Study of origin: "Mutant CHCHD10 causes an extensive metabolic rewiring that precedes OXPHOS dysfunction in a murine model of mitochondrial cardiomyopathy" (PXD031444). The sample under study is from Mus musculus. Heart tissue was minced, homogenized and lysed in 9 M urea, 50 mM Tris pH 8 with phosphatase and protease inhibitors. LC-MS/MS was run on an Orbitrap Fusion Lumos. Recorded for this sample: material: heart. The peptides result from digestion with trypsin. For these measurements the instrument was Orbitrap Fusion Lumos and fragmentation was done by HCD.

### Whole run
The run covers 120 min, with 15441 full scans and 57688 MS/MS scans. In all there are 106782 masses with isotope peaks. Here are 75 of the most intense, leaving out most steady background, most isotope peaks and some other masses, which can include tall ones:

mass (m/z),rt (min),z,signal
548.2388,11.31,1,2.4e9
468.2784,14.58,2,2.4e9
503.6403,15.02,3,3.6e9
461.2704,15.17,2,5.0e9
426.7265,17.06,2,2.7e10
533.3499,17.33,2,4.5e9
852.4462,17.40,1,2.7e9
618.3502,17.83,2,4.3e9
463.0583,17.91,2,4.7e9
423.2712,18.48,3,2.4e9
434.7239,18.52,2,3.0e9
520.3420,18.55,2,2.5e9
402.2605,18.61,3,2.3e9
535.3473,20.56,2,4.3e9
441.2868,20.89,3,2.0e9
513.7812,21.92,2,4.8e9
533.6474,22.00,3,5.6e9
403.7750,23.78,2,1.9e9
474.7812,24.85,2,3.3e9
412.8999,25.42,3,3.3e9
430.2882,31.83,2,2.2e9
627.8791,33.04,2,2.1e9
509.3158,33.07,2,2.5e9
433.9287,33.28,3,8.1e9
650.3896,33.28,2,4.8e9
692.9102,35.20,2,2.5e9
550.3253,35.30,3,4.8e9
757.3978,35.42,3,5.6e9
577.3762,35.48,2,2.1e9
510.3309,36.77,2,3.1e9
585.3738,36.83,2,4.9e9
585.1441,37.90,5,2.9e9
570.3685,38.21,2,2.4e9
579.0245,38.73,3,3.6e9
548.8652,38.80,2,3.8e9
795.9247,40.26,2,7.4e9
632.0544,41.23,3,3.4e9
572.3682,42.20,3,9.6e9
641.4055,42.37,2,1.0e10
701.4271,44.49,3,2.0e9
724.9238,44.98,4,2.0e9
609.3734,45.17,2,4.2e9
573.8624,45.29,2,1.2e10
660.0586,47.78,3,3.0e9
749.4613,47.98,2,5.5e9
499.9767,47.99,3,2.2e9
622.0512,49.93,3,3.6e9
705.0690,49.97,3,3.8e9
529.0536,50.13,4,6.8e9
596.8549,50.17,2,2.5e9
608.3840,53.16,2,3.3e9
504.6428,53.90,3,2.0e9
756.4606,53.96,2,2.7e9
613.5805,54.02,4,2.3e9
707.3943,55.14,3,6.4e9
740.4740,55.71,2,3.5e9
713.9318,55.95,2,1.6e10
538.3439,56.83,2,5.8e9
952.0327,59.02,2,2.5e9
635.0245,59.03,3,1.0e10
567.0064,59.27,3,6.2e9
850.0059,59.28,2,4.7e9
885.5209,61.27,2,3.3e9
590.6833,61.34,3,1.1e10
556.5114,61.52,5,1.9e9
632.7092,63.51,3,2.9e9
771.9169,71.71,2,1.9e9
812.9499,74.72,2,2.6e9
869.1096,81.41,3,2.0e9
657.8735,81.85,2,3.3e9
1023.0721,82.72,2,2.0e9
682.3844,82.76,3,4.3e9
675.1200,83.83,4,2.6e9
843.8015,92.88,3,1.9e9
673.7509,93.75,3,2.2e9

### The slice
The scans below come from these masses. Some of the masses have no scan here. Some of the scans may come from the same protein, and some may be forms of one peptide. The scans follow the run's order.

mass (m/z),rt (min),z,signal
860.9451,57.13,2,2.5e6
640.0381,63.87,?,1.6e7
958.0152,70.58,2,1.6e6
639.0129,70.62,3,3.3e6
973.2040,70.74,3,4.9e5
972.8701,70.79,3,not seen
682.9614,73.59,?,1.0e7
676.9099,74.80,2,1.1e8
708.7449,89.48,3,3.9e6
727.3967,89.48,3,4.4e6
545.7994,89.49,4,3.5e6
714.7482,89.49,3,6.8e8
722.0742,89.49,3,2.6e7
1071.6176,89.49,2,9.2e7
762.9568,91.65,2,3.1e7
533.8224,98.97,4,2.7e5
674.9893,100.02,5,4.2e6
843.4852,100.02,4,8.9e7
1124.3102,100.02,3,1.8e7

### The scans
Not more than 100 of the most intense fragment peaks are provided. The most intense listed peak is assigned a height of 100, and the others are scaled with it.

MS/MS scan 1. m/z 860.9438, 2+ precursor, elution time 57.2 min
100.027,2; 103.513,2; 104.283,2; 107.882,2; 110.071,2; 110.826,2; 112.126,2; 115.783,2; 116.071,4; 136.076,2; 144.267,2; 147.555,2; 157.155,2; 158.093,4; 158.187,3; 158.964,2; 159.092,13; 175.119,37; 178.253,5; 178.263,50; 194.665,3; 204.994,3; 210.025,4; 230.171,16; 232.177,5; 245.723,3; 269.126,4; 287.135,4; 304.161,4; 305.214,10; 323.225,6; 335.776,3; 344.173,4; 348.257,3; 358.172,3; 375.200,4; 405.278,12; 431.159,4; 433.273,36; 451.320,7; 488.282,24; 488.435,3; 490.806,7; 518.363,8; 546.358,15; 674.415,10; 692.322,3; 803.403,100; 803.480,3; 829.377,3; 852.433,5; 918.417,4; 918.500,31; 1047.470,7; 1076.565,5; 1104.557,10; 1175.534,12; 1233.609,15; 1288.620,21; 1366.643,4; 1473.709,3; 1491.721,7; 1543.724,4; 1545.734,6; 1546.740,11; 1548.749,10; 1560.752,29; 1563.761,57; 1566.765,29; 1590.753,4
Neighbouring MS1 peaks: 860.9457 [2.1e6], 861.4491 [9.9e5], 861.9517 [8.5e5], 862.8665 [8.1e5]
Explained peaks:
175.12	y1
304.16	y2
375.20	y3
488.28	y4
803.40	y6
1047.47	y8
1175.53	y9
1288.62	y10
433.27	b1
546.36	b2
674.42	b3
1104.56	b6
1233.61	b7
158.09	y1-NH3
287.14	y2-NH3
358.17	y3-NH3
405.28	a1
518.36	a2
1076.57	a6
852.43	precursor-NH3 2+
431.16	internal EDW
159.09	imm W
305.21	tag ion
Peptide: [+304.2071]-QIQEDWELAER [confident, 99%]
Protein: Rab5 GDP/GTP exchange factor (Rabgef1, Q9JM13)

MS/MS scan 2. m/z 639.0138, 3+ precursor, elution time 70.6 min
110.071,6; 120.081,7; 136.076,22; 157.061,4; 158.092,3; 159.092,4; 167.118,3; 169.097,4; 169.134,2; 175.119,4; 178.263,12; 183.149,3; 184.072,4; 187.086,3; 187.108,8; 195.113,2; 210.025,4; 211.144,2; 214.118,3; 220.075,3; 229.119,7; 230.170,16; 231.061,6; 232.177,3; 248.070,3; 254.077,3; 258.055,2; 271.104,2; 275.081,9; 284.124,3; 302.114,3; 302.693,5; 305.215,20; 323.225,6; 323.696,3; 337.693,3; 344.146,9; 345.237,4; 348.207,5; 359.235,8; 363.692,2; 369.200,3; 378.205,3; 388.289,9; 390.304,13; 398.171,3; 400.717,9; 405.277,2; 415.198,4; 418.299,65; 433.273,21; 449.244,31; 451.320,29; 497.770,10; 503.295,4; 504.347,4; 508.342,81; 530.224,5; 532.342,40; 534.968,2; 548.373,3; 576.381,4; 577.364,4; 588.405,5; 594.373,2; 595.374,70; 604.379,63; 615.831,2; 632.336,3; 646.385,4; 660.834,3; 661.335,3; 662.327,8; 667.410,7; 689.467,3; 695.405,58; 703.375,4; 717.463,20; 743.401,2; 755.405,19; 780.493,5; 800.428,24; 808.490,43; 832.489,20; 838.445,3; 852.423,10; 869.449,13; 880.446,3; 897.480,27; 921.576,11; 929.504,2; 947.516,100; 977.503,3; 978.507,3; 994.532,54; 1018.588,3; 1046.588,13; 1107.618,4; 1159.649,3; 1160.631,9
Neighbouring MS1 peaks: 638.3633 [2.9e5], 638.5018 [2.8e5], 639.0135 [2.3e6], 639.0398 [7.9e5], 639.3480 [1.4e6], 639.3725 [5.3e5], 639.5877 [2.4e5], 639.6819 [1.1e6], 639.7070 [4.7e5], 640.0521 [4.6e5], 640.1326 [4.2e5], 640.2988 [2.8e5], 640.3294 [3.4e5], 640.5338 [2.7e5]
Explained peaks:
451.32	y1
508.34	y2
595.37	y3
755.41	y4
378.21	y4 2+
869.45	y5
418.30	b1
604.38	b2
717.46	b3
832.49	b4
947.52	b5
1046.59	b6
1160.63	b7
577.36	y3-H2O
369.20	y4-H2O 2+
852.42	y5-NH3
929.50	b5-H2O
390.30	a1
576.38	a2
689.47	a3
1018.59	a6
214.12	internal VN
220.08	internal C[+57.0215]S-CO
229.12	internal LD
231.06	internal DD
248.07	internal C[+57.0215]S
275.08	internal NC[+57.0215]
344.15	internal LDD
415.20	internal WLD
530.22	internal WLDD
159.09	imm W
305.22	tag ion
Peptide: [+304.2071]-IWLDDVNC[+57.0215]SGK[+304.2071] [confident, 99%]
Protein: CD5 antigen-like (Cd5l, Q9QWK4)

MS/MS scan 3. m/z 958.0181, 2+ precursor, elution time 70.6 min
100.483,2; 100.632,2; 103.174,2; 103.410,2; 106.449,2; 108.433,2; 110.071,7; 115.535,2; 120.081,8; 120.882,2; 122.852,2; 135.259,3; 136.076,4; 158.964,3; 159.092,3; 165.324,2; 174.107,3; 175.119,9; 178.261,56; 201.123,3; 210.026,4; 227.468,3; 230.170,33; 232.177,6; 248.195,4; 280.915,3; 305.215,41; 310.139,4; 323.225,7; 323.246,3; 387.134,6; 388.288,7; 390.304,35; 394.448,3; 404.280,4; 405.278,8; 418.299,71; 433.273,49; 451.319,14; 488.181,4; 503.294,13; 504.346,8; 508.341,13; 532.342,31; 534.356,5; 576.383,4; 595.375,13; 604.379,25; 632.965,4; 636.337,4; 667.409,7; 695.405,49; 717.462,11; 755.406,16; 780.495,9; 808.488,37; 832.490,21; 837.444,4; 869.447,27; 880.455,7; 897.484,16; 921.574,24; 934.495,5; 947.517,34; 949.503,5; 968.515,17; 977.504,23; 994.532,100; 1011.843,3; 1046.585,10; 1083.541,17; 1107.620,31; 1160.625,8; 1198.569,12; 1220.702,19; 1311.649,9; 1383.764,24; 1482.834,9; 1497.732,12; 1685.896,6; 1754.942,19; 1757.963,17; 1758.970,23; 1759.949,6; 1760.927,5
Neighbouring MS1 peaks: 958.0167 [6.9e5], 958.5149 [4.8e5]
The same neutral mass as scan 2, at another charge and at about the same time. Shared peaks include that scan's b5, b6, b7, y1, y2, y3, y4 and y5.
Explained peaks:
451.32	y1
508.34	y2
595.38	y3
755.41	y4
869.45	y5
968.52	y6
1083.54	y7
1198.57	y8
1311.65	y9
1497.73	y10
418.30	b1
604.38	b2
717.46	b3
832.49	b4
947.52	b5
1046.59	b6
1160.63	b7
390.30	a1
576.38	a2
949.50	precursor-NH3 2+
159.09	imm W
305.22	tag ion
Peptide: [+304.2071]-IWLDDVNC[+57.0215]SGK[+304.2071] [confident, 99%]
Protein: CD5 antigen-like (Cd5l, Q9QWK4)

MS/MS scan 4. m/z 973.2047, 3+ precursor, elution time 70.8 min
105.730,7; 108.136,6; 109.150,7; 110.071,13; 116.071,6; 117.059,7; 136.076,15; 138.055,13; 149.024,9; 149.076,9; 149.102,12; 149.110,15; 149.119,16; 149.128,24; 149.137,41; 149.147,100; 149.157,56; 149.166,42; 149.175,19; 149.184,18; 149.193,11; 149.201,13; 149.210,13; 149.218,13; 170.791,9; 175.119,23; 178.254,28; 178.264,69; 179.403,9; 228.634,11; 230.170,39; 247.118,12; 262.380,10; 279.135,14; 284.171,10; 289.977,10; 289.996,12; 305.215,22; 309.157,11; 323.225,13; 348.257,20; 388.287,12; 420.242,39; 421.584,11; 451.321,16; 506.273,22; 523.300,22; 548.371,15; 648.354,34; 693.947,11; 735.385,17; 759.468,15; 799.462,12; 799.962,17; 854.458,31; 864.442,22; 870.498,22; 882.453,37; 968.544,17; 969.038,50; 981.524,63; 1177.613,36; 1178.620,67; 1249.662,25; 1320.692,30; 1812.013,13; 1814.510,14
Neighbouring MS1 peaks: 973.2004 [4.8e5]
Explained peaks:
175.12	y1
523.30	y5
1177.61	y13
968.54	y18 2+
420.24	b1
648.35	b3
735.39	b4
882.45	b5
981.52	b6
799.46	b9 2+
870.50	b11 2+
506.27	y5-NH3
864.44	b5-H2O
854.46	a5
759.47	internal PSK[+304.2071]AA
305.22	tag ion
799.96	b9 2+ 13C
969.04	y18 2+ 13C
1178.62	y13 13C
Peptide: [+304.2071]-DIDSFVPSK[+304.2071]AAPAAAAAMAPPGPR picked at isotope +1 [probable, 90%]
Protein: Dihydrolipoyllysine-residue acetyltransferase component of pyruvate dehydrogenase complex, mitochondrial (Dlat, Q8BMF4)

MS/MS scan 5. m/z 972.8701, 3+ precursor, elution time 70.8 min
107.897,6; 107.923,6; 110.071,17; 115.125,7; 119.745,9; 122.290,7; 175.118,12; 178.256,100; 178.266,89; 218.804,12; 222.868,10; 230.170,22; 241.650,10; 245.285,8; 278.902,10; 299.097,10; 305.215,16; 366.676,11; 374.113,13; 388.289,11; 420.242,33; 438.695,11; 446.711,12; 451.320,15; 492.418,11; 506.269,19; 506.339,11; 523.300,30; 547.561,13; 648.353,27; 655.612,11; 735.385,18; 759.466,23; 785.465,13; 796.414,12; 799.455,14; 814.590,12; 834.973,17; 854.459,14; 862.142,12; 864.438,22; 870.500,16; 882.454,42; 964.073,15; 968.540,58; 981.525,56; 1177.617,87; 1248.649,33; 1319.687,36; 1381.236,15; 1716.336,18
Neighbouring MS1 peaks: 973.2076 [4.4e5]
Explained peaks:
175.12	y1
523.30	y5
796.41	y8
1177.62	y13
1248.65	y14
1319.69	y15
968.54	y18 2+
420.24	b1
648.35	b3
735.39	b4
882.45	b5
981.53	b6
799.46	b9 2+
834.97	b10 2+
870.50	b11 2+
506.27	y5-NH3
864.44	b5-H2O
854.46	a5
759.47	internal PSK[+304.2071]AA
305.22	tag ion
Peptide: [+304.2071]-DIDSFVPSK[+304.2071]AAPAAAAAMAPPGPR [probable, 90%]
Protein: Dihydrolipoyllysine-residue acetyltransferase component of pyruvate dehydrogenase complex, mitochondrial (Dlat, Q8BMF4)

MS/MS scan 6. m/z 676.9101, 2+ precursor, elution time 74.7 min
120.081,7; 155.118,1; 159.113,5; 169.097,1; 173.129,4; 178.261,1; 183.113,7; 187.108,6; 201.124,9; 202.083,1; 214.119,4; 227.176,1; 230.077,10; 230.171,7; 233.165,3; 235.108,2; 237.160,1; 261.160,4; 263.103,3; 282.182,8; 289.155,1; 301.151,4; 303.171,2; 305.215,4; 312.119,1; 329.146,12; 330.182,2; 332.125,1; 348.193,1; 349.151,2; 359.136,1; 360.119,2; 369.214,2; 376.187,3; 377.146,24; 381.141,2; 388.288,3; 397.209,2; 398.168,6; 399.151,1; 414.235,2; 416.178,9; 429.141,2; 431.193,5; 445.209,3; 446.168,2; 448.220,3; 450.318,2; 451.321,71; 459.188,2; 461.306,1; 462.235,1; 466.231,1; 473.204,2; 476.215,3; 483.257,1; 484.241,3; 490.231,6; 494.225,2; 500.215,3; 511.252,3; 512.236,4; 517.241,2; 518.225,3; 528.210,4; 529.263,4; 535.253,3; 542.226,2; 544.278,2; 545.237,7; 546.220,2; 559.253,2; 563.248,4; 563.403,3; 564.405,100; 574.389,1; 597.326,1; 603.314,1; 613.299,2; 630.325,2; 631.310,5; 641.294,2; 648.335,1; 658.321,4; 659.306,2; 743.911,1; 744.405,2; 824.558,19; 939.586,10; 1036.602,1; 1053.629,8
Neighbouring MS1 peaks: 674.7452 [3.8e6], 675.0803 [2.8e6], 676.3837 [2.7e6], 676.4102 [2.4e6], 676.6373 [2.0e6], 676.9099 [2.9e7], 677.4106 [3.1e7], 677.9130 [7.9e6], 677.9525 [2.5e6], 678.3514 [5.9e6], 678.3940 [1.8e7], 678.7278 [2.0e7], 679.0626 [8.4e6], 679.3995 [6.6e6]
Explained peaks:
451.32	y1
564.41	y2
824.56	y4
939.59	y5
1053.63	y6
201.12	b2
414.24	b4
529.26	b5
1036.60	y6-NH3
183.11	b2-H2O
282.18	b3-H2O
397.21	b4-NH3
511.25	b5-H2O
512.24	b5-NH3
658.32	b6-H2O
659.31	b6-NH3
173.13	a2
159.11	internal SV-CO
169.10	internal SV-H2O
187.11	internal SV
202.08	internal ND-CO
214.12	internal VN
227.18	internal II
230.08	internal ND
233.17	internal FI-CO
235.11	internal DF-CO
261.16	internal FI
263.10	internal DF
301.15	internal SVN
329.15	internal VND
376.19	internal DFI
377.15	internal NDF
416.18	internal SVND
476.22	internal VNDF
490.23	internal NDFI
120.08	imm F
305.22	tag ion
Peptide: ISVNDFIIK[+304.2071] [confident, 99%]
Protein: Dihydrolipoyllysine-residue acetyltransferase component of pyruvate dehydrogenase complex, mitochondrial (Dlat, Q8BMF4)

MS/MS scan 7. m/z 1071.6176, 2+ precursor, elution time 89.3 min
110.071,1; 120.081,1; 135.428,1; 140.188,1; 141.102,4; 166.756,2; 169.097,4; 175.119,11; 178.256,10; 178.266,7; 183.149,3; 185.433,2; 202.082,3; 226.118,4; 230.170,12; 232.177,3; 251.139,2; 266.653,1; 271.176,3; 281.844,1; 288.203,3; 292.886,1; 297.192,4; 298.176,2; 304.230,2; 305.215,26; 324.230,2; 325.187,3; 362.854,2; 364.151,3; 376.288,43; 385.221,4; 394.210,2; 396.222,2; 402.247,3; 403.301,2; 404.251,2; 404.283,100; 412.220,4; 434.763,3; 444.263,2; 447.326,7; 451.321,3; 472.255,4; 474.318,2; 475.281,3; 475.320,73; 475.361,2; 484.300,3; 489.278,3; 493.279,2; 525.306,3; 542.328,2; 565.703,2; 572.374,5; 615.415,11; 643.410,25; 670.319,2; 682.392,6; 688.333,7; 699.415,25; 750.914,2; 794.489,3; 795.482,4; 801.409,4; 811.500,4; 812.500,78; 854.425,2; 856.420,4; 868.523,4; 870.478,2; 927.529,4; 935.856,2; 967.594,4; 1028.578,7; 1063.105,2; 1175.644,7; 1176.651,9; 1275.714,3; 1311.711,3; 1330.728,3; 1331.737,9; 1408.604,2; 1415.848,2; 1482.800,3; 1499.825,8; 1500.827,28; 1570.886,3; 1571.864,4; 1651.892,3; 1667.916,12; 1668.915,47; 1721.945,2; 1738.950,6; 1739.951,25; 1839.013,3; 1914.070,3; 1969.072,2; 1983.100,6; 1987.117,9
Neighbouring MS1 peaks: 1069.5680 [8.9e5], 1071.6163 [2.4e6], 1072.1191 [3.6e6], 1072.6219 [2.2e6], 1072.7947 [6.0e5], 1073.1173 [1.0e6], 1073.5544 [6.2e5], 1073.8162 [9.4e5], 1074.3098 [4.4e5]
Explained peaks:
175.12	y1
288.20	y2
402.25	y3
489.28	y4
699.42	y6
812.50	y7
927.53	y8
1028.58	y9
1175.64	y10
1331.74	y12
1499.83	y14
1667.92	y16
1738.95	y17
404.28	b1
475.32	b2
572.37	b3
643.41	b4
811.50	b6
868.52	b7
967.59	b8
1330.73	b11
271.18	y2-NH3
385.22	y3-NH3
472.26	y4-NH3
682.39	y6-NH3
794.49	y7-H2O
1482.80	y14-NH3
376.29	a1
447.33	a2
615.42	a4
1063.11	precursor-NH3 2+
141.10	internal AP-CO
169.10	internal AP
202.08	internal SN
226.12	internal PAG
298.18	internal PIS
324.23	internal IPI
325.19	internal PAGV
364.15	internal FTD
394.21	internal PAPAG
412.22	internal PISN
493.28	internal PAPAGV
525.31	internal PISNI
120.08	imm F
305.22	tag ion
1176.65	y10 13C
Peptide: [+304.2071]-VAPAPAGVFTDIPISNIR [confident, 99%]
Protein: Dihydrolipoyllysine-residue acetyltransferase component of pyruvate dehydrogenase complex, mitochondrial (Dlat, Q8BMF4)

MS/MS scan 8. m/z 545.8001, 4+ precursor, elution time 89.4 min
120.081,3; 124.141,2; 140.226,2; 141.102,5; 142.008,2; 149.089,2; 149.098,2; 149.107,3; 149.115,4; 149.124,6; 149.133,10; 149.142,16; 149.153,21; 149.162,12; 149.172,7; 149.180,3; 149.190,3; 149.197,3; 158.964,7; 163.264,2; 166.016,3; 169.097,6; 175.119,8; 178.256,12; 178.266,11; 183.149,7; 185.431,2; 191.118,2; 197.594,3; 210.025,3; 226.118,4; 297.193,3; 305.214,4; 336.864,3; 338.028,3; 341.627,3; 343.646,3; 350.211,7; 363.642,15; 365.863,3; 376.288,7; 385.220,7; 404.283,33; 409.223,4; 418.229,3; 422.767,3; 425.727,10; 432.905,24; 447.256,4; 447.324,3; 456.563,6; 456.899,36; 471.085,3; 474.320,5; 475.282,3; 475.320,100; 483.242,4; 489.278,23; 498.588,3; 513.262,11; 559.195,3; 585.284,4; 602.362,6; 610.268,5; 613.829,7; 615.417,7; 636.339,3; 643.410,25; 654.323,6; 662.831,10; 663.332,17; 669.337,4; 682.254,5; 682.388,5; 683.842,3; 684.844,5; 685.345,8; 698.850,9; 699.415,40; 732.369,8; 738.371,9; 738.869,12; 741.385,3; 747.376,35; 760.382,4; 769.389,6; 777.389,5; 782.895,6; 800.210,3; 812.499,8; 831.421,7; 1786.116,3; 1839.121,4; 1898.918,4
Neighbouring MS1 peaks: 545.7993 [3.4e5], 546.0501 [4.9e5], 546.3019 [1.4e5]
Compared with scan 7, this peptide measures about 37.95 Da heavier. Recurring here: scan 7's b1, b2, b4, y1, y4, y6 and y7.
Explained peaks:
175.12	y1
489.28	y4
602.36	y5
699.42	y6
350.21	y6 2+
812.50	y7
483.24	y8 2+
685.35	y12 2+
769.39	y14 2+
404.28	b1
475.32	b2
643.41	b4
385.22	y3-NH3
682.39	y6-NH3
760.38	y14-H2O 2+
376.29	a1
447.32	a2
615.42	a4
226.12	internal PAG
120.08	imm F
305.21	tag ion
Peptide: [+304.2071]-VAPAPAGVFTDIPISNIR + a calcium ion in place of two protons (+37.947 Da) (site open) [probable, 90%]
Protein: Dihydrolipoyllysine-residue acetyltransferase component of pyruvate dehydrogenase complex, mitochondrial (Dlat, Q8BMF4)

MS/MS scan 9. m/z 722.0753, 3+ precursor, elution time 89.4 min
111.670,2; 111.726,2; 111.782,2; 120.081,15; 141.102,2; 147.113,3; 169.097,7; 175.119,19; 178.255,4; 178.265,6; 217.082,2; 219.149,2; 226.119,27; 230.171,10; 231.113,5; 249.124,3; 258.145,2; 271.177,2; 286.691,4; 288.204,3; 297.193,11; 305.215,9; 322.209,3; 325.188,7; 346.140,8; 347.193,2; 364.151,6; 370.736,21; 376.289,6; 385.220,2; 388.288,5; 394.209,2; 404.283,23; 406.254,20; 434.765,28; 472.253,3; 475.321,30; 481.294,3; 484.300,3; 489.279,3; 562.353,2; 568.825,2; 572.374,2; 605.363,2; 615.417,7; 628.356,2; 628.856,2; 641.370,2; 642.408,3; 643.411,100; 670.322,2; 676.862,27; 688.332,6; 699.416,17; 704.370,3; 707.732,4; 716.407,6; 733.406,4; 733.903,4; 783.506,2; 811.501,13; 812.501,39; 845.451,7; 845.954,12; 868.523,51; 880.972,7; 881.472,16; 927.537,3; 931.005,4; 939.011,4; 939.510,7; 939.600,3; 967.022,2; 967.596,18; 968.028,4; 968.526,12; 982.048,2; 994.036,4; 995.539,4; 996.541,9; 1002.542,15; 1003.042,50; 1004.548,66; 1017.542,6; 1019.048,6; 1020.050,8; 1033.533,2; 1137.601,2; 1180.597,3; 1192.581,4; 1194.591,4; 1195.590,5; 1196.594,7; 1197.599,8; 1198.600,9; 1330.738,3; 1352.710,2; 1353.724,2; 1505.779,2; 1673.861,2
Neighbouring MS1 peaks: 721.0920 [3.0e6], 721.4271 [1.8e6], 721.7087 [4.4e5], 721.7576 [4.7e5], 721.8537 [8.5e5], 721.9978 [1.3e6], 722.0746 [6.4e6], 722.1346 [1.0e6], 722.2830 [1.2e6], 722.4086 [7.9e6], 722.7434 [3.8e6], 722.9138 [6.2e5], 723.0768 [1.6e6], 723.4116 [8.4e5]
Relative to scan 7, the neutral mass is about 21.98 Da heavier. Recurring here: that scan's b6, b7, b8, y1, y2, y4, y6 and y7. Shifted by that mass: scan 7's b11 to 1352.71, y12 to 1353.72.
Explained peaks:
175.12	y1
288.20	y2
489.28	y4
699.42	y6
812.50	y7
1353.72	y12
845.45	y16 2+
880.97	y17 2+
404.28	b1
475.32	b2
572.37	b3
643.41	b4
811.50	b6
868.52	b7
967.60	b8
1352.71	b11
271.18	y2-NH3
385.22	y3-NH3
472.25	y4-NH3
1033.53	y9-NH3
1180.60	y10-NH3
704.37	y13-NH3 2+
376.29	a1
615.42	a4
783.51	a6
939.60	a8
141.10	internal AP-CO
169.10	internal AP
226.12	internal PAG
231.11	internal FT-H2O
249.12	internal FT
325.19	internal PAGV
394.21	internal PAPAG
120.08	imm F
305.22	tag ion
845.95	y16 2+ 13C
Peptide: [+304.2071]-VAPAPAGVFTDIPISNIR plus a sodium ion in place of a proton (+21.982 Da), site not determined [probable, 90%]
Protein: Dihydrolipoyllysine-residue acetyltransferase component of pyruvate dehydrogenase complex, mitochondrial (Dlat, Q8BMF4)

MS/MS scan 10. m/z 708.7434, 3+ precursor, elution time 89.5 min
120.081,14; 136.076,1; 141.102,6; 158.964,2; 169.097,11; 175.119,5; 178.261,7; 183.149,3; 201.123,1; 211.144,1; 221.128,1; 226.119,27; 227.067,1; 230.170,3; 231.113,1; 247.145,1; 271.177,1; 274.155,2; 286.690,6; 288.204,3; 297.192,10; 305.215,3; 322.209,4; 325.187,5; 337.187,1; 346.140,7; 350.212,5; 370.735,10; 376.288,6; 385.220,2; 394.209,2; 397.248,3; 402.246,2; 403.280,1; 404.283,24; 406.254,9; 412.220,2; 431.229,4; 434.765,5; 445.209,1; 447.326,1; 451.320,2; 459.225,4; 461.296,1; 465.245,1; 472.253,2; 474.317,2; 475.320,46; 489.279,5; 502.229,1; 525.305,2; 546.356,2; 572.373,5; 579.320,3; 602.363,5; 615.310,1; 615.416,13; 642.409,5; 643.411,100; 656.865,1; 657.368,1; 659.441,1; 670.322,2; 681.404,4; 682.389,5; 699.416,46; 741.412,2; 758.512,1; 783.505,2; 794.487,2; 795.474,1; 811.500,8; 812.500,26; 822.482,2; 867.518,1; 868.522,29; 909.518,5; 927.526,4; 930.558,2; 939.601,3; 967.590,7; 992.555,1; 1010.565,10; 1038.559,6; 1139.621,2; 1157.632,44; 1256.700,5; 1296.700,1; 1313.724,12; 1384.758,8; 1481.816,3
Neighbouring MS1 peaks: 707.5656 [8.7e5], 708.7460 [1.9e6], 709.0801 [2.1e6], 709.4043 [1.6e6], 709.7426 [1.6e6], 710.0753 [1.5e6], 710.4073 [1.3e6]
Explained peaks:
175.12	y1
288.20	y2
402.25	y3
489.28	y4
602.36	y5
699.42	y6
350.21	y6 2+
812.50	y7
927.53	y8
1010.57	y9
1157.63	y10
579.32	y10 2+
1256.70	y11
1313.72	y12
657.37	y12 2+
1384.76	y13
1481.82	y14
741.41	y14 2+
404.28	b1
475.32	b2
572.37	b3
643.41	b4
811.50	b6
868.52	b7
967.59	b8
271.18	y2-NH3
385.22	y3-NH3
472.25	y4-NH3
681.40	y6-H2O
682.39	y6-NH3
794.49	y7-H2O
795.47	y7-NH3
909.52	y8-H2O
992.56	y9-H2O
1139.62	y10-H2O
1296.70	y12-NH3
376.29	a1
447.33	a2
615.42	a4
783.51	a6
939.60	a8
141.10	internal AP-CO
169.10	internal AP
183.15	internal IP-CO
201.12	internal IS
211.14	internal IP
226.12	internal PAG
231.11	internal FT[-18.0106]
247.15	internal VF
325.19	internal PAGV
337.19	internal APAP
346.14	internal FT[-18.0106]D
394.21	internal PAPAG
412.22	internal PISN
445.21	internal VFT[-18.0106]D
459.23	internal FT[-18.0106]DI
525.31	internal PISNI
120.08	imm F
305.22	tag ion
Peptide: [+304.2071]-VAPAPAGVFT[-18.0106]DIPISNIR [possible, 45%]; or [+304.2071]-VAPAPAGVFTD[-18.0106]IPISNIR [possible, 40%]
Too few site-determining ions to place the modification firmly.
Protein: Dihydrolipoyllysine-residue acetyltransferase component of pyruvate dehydrogenase complex, mitochondrial (Dlat, Q8BMF4)

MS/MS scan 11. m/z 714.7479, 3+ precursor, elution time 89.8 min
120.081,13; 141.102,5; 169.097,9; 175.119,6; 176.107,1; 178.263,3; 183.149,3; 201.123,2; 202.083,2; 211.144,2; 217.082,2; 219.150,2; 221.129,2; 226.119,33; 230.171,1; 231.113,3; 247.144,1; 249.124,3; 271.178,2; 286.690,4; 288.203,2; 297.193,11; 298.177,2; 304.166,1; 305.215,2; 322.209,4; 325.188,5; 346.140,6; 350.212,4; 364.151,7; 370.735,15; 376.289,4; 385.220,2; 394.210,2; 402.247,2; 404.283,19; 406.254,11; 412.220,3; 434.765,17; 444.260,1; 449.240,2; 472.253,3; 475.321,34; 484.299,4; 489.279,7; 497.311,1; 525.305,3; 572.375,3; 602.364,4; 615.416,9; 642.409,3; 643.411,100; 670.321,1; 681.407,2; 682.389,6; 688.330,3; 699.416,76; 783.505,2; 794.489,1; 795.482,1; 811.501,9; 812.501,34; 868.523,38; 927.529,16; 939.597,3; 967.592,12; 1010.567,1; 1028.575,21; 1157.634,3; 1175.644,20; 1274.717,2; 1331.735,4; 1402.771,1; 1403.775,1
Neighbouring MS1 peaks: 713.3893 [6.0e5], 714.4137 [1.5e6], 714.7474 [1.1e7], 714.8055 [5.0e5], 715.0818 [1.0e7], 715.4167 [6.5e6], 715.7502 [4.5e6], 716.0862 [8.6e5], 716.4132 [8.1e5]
The same neutral mass as scan 7, in a different charge state and at about the same time. Shared peaks include scan 7's y3, y4, y6, y7, y8, y9, y10 and y12.
Explained peaks:
175.12	y1
288.20	y2
402.25	y3
489.28	y4
602.36	y5
699.42	y6
350.21	y6 2+
812.50	y7
927.53	y8
1028.58	y9
1175.64	y10
1274.72	y11
1331.74	y12
1402.77	y13
404.28	b1
475.32	b2
572.38	b3
643.41	b4
811.50	b6
868.52	b7
967.59	b8
271.18	y2-NH3
385.22	y3-NH3
472.25	y4-NH3
681.41	y6-H2O
682.39	y6-NH3
794.49	y7-H2O
1010.57	y9-H2O
1157.63	y10-H2O
376.29	a1
615.42	a4
783.51	a6
939.60	a8
141.10	internal AP-CO
169.10	internal AP
183.15	internal IP-CO
201.12	internal IS
202.08	internal SN
211.14	internal IP
217.08	internal TD
219.15	internal VF-CO
221.13	internal FT-CO
226.12	internal PAG
231.11	internal FT-H2O
247.14	internal VF
249.12	internal FT
298.18	internal PIS
304.17	internal GVF
325.19	internal PAGV
346.14	internal FTD-H2O
364.15	internal FTD
394.21	internal PAPAG
412.22	internal PISN
525.31	internal PISNI
120.08	imm F
305.22	tag ion
1403.78	y13 13C
Peptide: [+304.2071]-VAPAPAGVFTDIPISNIR [confident, 99%]
Protein: Dihydrolipoyllysine-residue acetyltransferase component of pyruvate dehydrogenase complex, mitochondrial (Dlat, Q8BMF4)

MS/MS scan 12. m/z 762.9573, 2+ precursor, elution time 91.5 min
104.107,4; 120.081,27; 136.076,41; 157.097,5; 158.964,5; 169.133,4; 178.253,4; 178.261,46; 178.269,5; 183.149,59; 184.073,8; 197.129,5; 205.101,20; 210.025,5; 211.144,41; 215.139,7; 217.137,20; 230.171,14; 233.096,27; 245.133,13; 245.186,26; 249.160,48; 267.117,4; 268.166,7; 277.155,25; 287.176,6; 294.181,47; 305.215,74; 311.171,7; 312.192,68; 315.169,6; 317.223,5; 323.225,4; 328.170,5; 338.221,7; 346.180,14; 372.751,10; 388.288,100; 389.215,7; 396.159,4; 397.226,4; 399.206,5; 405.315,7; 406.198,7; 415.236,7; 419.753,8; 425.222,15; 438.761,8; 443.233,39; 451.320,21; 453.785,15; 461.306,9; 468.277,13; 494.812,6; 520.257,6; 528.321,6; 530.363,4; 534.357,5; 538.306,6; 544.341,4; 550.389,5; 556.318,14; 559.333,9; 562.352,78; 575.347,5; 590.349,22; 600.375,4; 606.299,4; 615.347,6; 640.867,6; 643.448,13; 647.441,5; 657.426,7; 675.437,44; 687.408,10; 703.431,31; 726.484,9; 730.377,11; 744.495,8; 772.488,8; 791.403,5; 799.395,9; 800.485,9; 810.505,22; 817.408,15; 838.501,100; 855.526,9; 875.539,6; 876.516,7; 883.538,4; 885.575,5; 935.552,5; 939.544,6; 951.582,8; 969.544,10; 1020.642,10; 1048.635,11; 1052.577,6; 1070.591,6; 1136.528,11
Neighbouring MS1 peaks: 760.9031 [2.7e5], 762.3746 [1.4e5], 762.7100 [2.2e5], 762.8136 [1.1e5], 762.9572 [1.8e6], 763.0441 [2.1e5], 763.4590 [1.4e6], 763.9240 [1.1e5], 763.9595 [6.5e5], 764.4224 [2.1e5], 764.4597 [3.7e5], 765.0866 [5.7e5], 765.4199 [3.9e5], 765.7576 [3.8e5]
Explained peaks:
245.19	y2
687.41	y6
277.16	b2
406.20	b3
838.50	b4
935.55	b5
468.28	b5 2+
1048.64	b6
575.35	b7 2+
640.87	b8 2+
249.16	a2
810.51	a4
1020.64	a6
294.18	internal PIT-H2O
312.19	internal PIT
328.17	internal ITM-H2O
346.18	internal ITM
443.23	internal PITM
556.32	internal PITML
643.45	internal K[+304.2071]PI
657.43	internal LEK[+304.2071]-H2O
675.44	internal LEK[+304.2071]
744.50	internal K[+304.2071]PIT
772.49	internal LEK[+304.2071]P
136.08	imm Y
305.22	tag ion
Peptide: YLEK[+304.2071]PITMLL [confident, 98%]
Protein: Dihydrolipoyllysine-residue acetyltransferase component of pyruvate dehydrogenase complex, mitochondrial (Dlat, Q8BMF4)

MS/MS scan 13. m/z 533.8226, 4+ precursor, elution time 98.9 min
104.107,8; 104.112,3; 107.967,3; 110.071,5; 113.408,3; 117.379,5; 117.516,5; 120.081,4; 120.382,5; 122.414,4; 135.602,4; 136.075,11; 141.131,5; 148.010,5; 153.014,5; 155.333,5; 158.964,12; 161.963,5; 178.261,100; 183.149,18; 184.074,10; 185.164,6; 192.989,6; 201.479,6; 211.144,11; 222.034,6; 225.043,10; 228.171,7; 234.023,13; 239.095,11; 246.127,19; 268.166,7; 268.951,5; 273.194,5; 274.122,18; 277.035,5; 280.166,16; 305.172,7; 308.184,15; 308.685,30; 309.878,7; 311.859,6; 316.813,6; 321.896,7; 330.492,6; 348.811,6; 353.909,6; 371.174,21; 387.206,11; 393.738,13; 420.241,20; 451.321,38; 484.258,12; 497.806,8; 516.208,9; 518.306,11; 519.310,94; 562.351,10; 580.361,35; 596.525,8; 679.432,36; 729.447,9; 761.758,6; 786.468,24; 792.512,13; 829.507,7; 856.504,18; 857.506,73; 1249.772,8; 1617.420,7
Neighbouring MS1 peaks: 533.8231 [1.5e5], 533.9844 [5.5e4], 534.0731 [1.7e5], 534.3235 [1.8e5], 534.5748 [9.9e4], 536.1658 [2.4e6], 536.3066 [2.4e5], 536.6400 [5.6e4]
Explained peaks:
451.32	y1
580.36	y2
679.43	y3
792.51	y4
420.24	b1
519.31	b2
729.45	b4
786.47	b5
857.51	b6
562.35	y2-H2O
829.51	a6
268.17	internal PLG
371.17	internal PLC[+57.0215]
387.21	internal LC[+57.0215]I
484.26	internal PLC[+57.0215]I
Peptide: [+304.2071]-DVPLGAPLC[+57.0215]IIVEK[+304.2071] [confident, 99%]
Protein: Dihydrolipoyllysine-residue acetyltransferase component of pyruvate dehydrogenase complex, mitochondrial (Dlat, Q8BMF4)

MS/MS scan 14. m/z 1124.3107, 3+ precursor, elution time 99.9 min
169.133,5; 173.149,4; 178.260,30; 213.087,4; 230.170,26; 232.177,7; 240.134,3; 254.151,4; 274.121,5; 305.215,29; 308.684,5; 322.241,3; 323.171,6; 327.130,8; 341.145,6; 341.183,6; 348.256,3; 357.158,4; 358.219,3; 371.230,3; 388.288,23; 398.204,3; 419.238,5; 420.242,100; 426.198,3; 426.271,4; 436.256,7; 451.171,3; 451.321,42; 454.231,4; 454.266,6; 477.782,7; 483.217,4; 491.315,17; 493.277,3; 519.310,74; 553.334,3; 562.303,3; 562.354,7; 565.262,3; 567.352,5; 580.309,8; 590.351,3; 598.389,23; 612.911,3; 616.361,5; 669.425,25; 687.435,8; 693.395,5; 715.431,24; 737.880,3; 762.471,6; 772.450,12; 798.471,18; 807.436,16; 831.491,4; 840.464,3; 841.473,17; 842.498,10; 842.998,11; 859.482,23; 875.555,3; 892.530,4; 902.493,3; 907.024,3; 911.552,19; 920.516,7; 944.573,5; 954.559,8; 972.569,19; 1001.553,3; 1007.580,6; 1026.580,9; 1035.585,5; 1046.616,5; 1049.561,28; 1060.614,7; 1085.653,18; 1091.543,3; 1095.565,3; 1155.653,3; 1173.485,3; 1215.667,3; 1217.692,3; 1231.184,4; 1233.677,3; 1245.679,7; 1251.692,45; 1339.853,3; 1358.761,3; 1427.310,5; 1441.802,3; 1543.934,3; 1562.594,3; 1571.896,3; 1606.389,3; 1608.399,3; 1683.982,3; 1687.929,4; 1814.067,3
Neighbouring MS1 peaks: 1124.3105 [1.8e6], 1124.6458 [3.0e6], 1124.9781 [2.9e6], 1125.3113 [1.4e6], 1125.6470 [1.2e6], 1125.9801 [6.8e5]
Explained peaks:
451.32	y1
598.39	y2
669.43	y3
798.47	y4
911.55	y5
1026.58	y6
1251.69	y8
1683.98	y9
842.50	y9 2+
907.02	y10 2+
420.24	b1
519.31	b2
616.36	b3
715.43	b4
772.45	b5
859.48	b6
972.57	b7
1085.65	b8
1245.68	b9
1358.76	b10
1687.93	b13
1060.61	b14 2+
1233.68	y8-H2O
841.47	b6-H2O
954.56	b7-H2O
1441.80	b11-H2O
491.32	a2
687.44	a4
831.49	a6
944.57	a7
1217.69	a9
254.15	internal PVG
274.12	internal IC[+57.0215]
341.15	internal PQD
341.18	internal PVGS
371.23	internal GSII
454.23	internal PQDI
454.27	internal PVGSI
562.35	internal EK[+304.2071]
567.35	internal PVGSII
762.47	internal TVEK[+304.2071]
305.22	tag ion
843.00	y9 2+ 13C
Peptide: [+304.2071]-DVPVGSIIC[+57.0215]ITVEK[+304.2071]PQDIEAFK[+304.2071] [confident, 99%]
Protein: Dihydrolipoyllysine-residue acetyltransferase component of pyruvate dehydrogenase complex, mitochondrial (Dlat, Q8BMF4)

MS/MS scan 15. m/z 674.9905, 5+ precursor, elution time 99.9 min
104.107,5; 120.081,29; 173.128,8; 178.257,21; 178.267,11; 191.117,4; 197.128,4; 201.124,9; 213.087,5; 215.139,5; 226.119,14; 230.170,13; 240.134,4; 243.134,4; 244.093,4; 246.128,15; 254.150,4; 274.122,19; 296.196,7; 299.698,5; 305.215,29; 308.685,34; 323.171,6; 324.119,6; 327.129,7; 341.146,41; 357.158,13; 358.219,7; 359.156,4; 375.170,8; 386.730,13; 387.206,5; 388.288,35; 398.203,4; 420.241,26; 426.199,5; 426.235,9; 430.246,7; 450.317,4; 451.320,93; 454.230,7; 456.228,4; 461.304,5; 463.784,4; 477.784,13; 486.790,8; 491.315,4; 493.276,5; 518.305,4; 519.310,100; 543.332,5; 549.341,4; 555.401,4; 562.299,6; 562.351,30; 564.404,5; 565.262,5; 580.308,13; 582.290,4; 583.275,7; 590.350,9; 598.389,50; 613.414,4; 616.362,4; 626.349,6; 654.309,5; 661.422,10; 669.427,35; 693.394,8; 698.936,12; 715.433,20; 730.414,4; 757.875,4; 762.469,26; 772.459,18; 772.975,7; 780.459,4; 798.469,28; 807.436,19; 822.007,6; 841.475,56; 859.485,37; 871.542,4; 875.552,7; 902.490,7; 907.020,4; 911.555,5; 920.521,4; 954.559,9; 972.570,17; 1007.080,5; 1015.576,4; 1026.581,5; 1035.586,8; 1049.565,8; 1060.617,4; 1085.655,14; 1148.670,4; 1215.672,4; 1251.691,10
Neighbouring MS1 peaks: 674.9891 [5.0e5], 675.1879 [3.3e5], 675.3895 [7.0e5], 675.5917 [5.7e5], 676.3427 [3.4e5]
The same neutral mass as scan 14, in a different charge state and at about the same time. The peaks in common include that scan's y1, y2, y3, y4, y5, y6, y8 and y10 2+.
Explained peaks:
451.32	y1
598.39	y2
299.70	y2 2+
669.43	y3
798.47	y4
911.56	y5
1026.58	y6
1251.69	y8
626.35	y8 2+
907.02	y10 2+
1007.08	y12 2+
420.24	b1
519.31	b2
616.36	b3
715.43	b4
772.46	b5
859.49	b6
972.57	b7
1085.66	b8
1060.62	b14 2+
780.46	y4-H2O
841.48	b6-H2O
954.56	b7-H2O
491.32	a2
173.13	internal SI-CO
197.13	internal VP
201.12	internal SI
215.14	internal IT
226.12	internal PQ
243.13	internal IE
244.09	internal QD
246.13	internal IC[+57.0215]-CO
254.15	internal PVG
274.12	internal IC[+57.0215]
296.20	internal VPV
341.15	internal PQD
357.16	internal C[+57.0215]IT-H2O
375.17	internal C[+57.0215]IT
387.21	internal IIC[+57.0215]
454.23	internal PQDI
562.35	internal EK[+304.2071]
583.28	internal PQDIE
654.31	internal PQDIEA
661.42	internal VEK[+304.2071]
762.47	internal TVEK[+304.2071]
120.08	imm F
305.22	tag ion
Peptide: [+304.2071]-DVPVGSIIC[+57.0215]ITVEK[+304.2071]PQDIEAFK[+304.2071] [confident, 99%]
Protein: Dihydrolipoyllysine-residue acetyltransferase component of pyruvate dehydrogenase complex, mitochondrial (Dlat, Q8BMF4)

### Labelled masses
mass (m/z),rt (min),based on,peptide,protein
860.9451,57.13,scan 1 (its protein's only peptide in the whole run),[+304.2071]-QIQEDWELAER,Rabgef1 (rests on one peptide)
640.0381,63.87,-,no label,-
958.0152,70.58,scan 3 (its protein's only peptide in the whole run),[+304.2071]-IWLDDVNC[+57.0215]SGK[+304.2071],Cd5l (rests on one peptide)
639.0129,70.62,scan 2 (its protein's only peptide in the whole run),[+304.2071]-IWLDDVNC[+57.0215]SGK[+304.2071],Cd5l (rests on one peptide)
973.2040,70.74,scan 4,[+304.2071]-DIDSFVPSK[+304.2071]AAPAAAAAMAPPGPR picked at isotope +1,Dlat
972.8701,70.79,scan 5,[+304.2071]-DIDSFVPSK[+304.2071]AAPAAAAAMAPPGPR,Dlat
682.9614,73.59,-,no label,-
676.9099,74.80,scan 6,ISVNDFIIK[+304.2071],Dlat
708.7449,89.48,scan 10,[+304.2071]-VAPAPAGVFT[-18.0106]DIPISNIR (site uncertain),Dlat
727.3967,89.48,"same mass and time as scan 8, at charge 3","[+304.2071]-VAPAPAGVFTDIPISNIR, carrying a calcium ion in place of two protons (+37.947 Da) at an undetermined site",Dlat
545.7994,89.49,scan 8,[+304.2071]-VAPAPAGVFTDIPISNIR + a calcium ion in place of two protons (+37.947 Da) (site open),Dlat
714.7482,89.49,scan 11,[+304.2071]-VAPAPAGVFTDIPISNIR,Dlat
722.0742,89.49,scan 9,"[+304.2071]-VAPAPAGVFTDIPISNIR, carrying a sodium ion in place of a proton (+21.982 Da) at an undetermined site",Dlat
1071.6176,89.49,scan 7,[+304.2071]-VAPAPAGVFTDIPISNIR,Dlat
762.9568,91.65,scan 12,YLEK[+304.2071]PITMLL,Dlat
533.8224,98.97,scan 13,[+304.2071]-DVPLGAPLC[+57.0215]IIVEK[+304.2071],Dlat
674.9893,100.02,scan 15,[+304.2071]-DVPVGSIIC[+57.0215]ITVEK[+304.2071]PQDIEAFK[+304.2071],Dlat
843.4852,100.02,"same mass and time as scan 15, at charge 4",[+304.2071]-DVPVGSIIC[+57.0215]ITVEK[+304.2071]PQDIEAFK[+304.2071],Dlat
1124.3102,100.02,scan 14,[+304.2071]-DVPVGSIIC[+57.0215]ITVEK[+304.2071]PQDIEAFK[+304.2071],Dlat

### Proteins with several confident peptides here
- Scans 4, 5, 6, 7, 8, 9, 10, 11, 12, 13, 14 and 15: 6 peptides of Dihydrolipoyllysine-residue acetyltransferase component of pyruvate dehydrogenase complex, mitochondrial (Dlat, Q8BMF4). These scans cover residues 155-176, 282-295, 383-424, 469-477 and 633-642 of its 642 residues.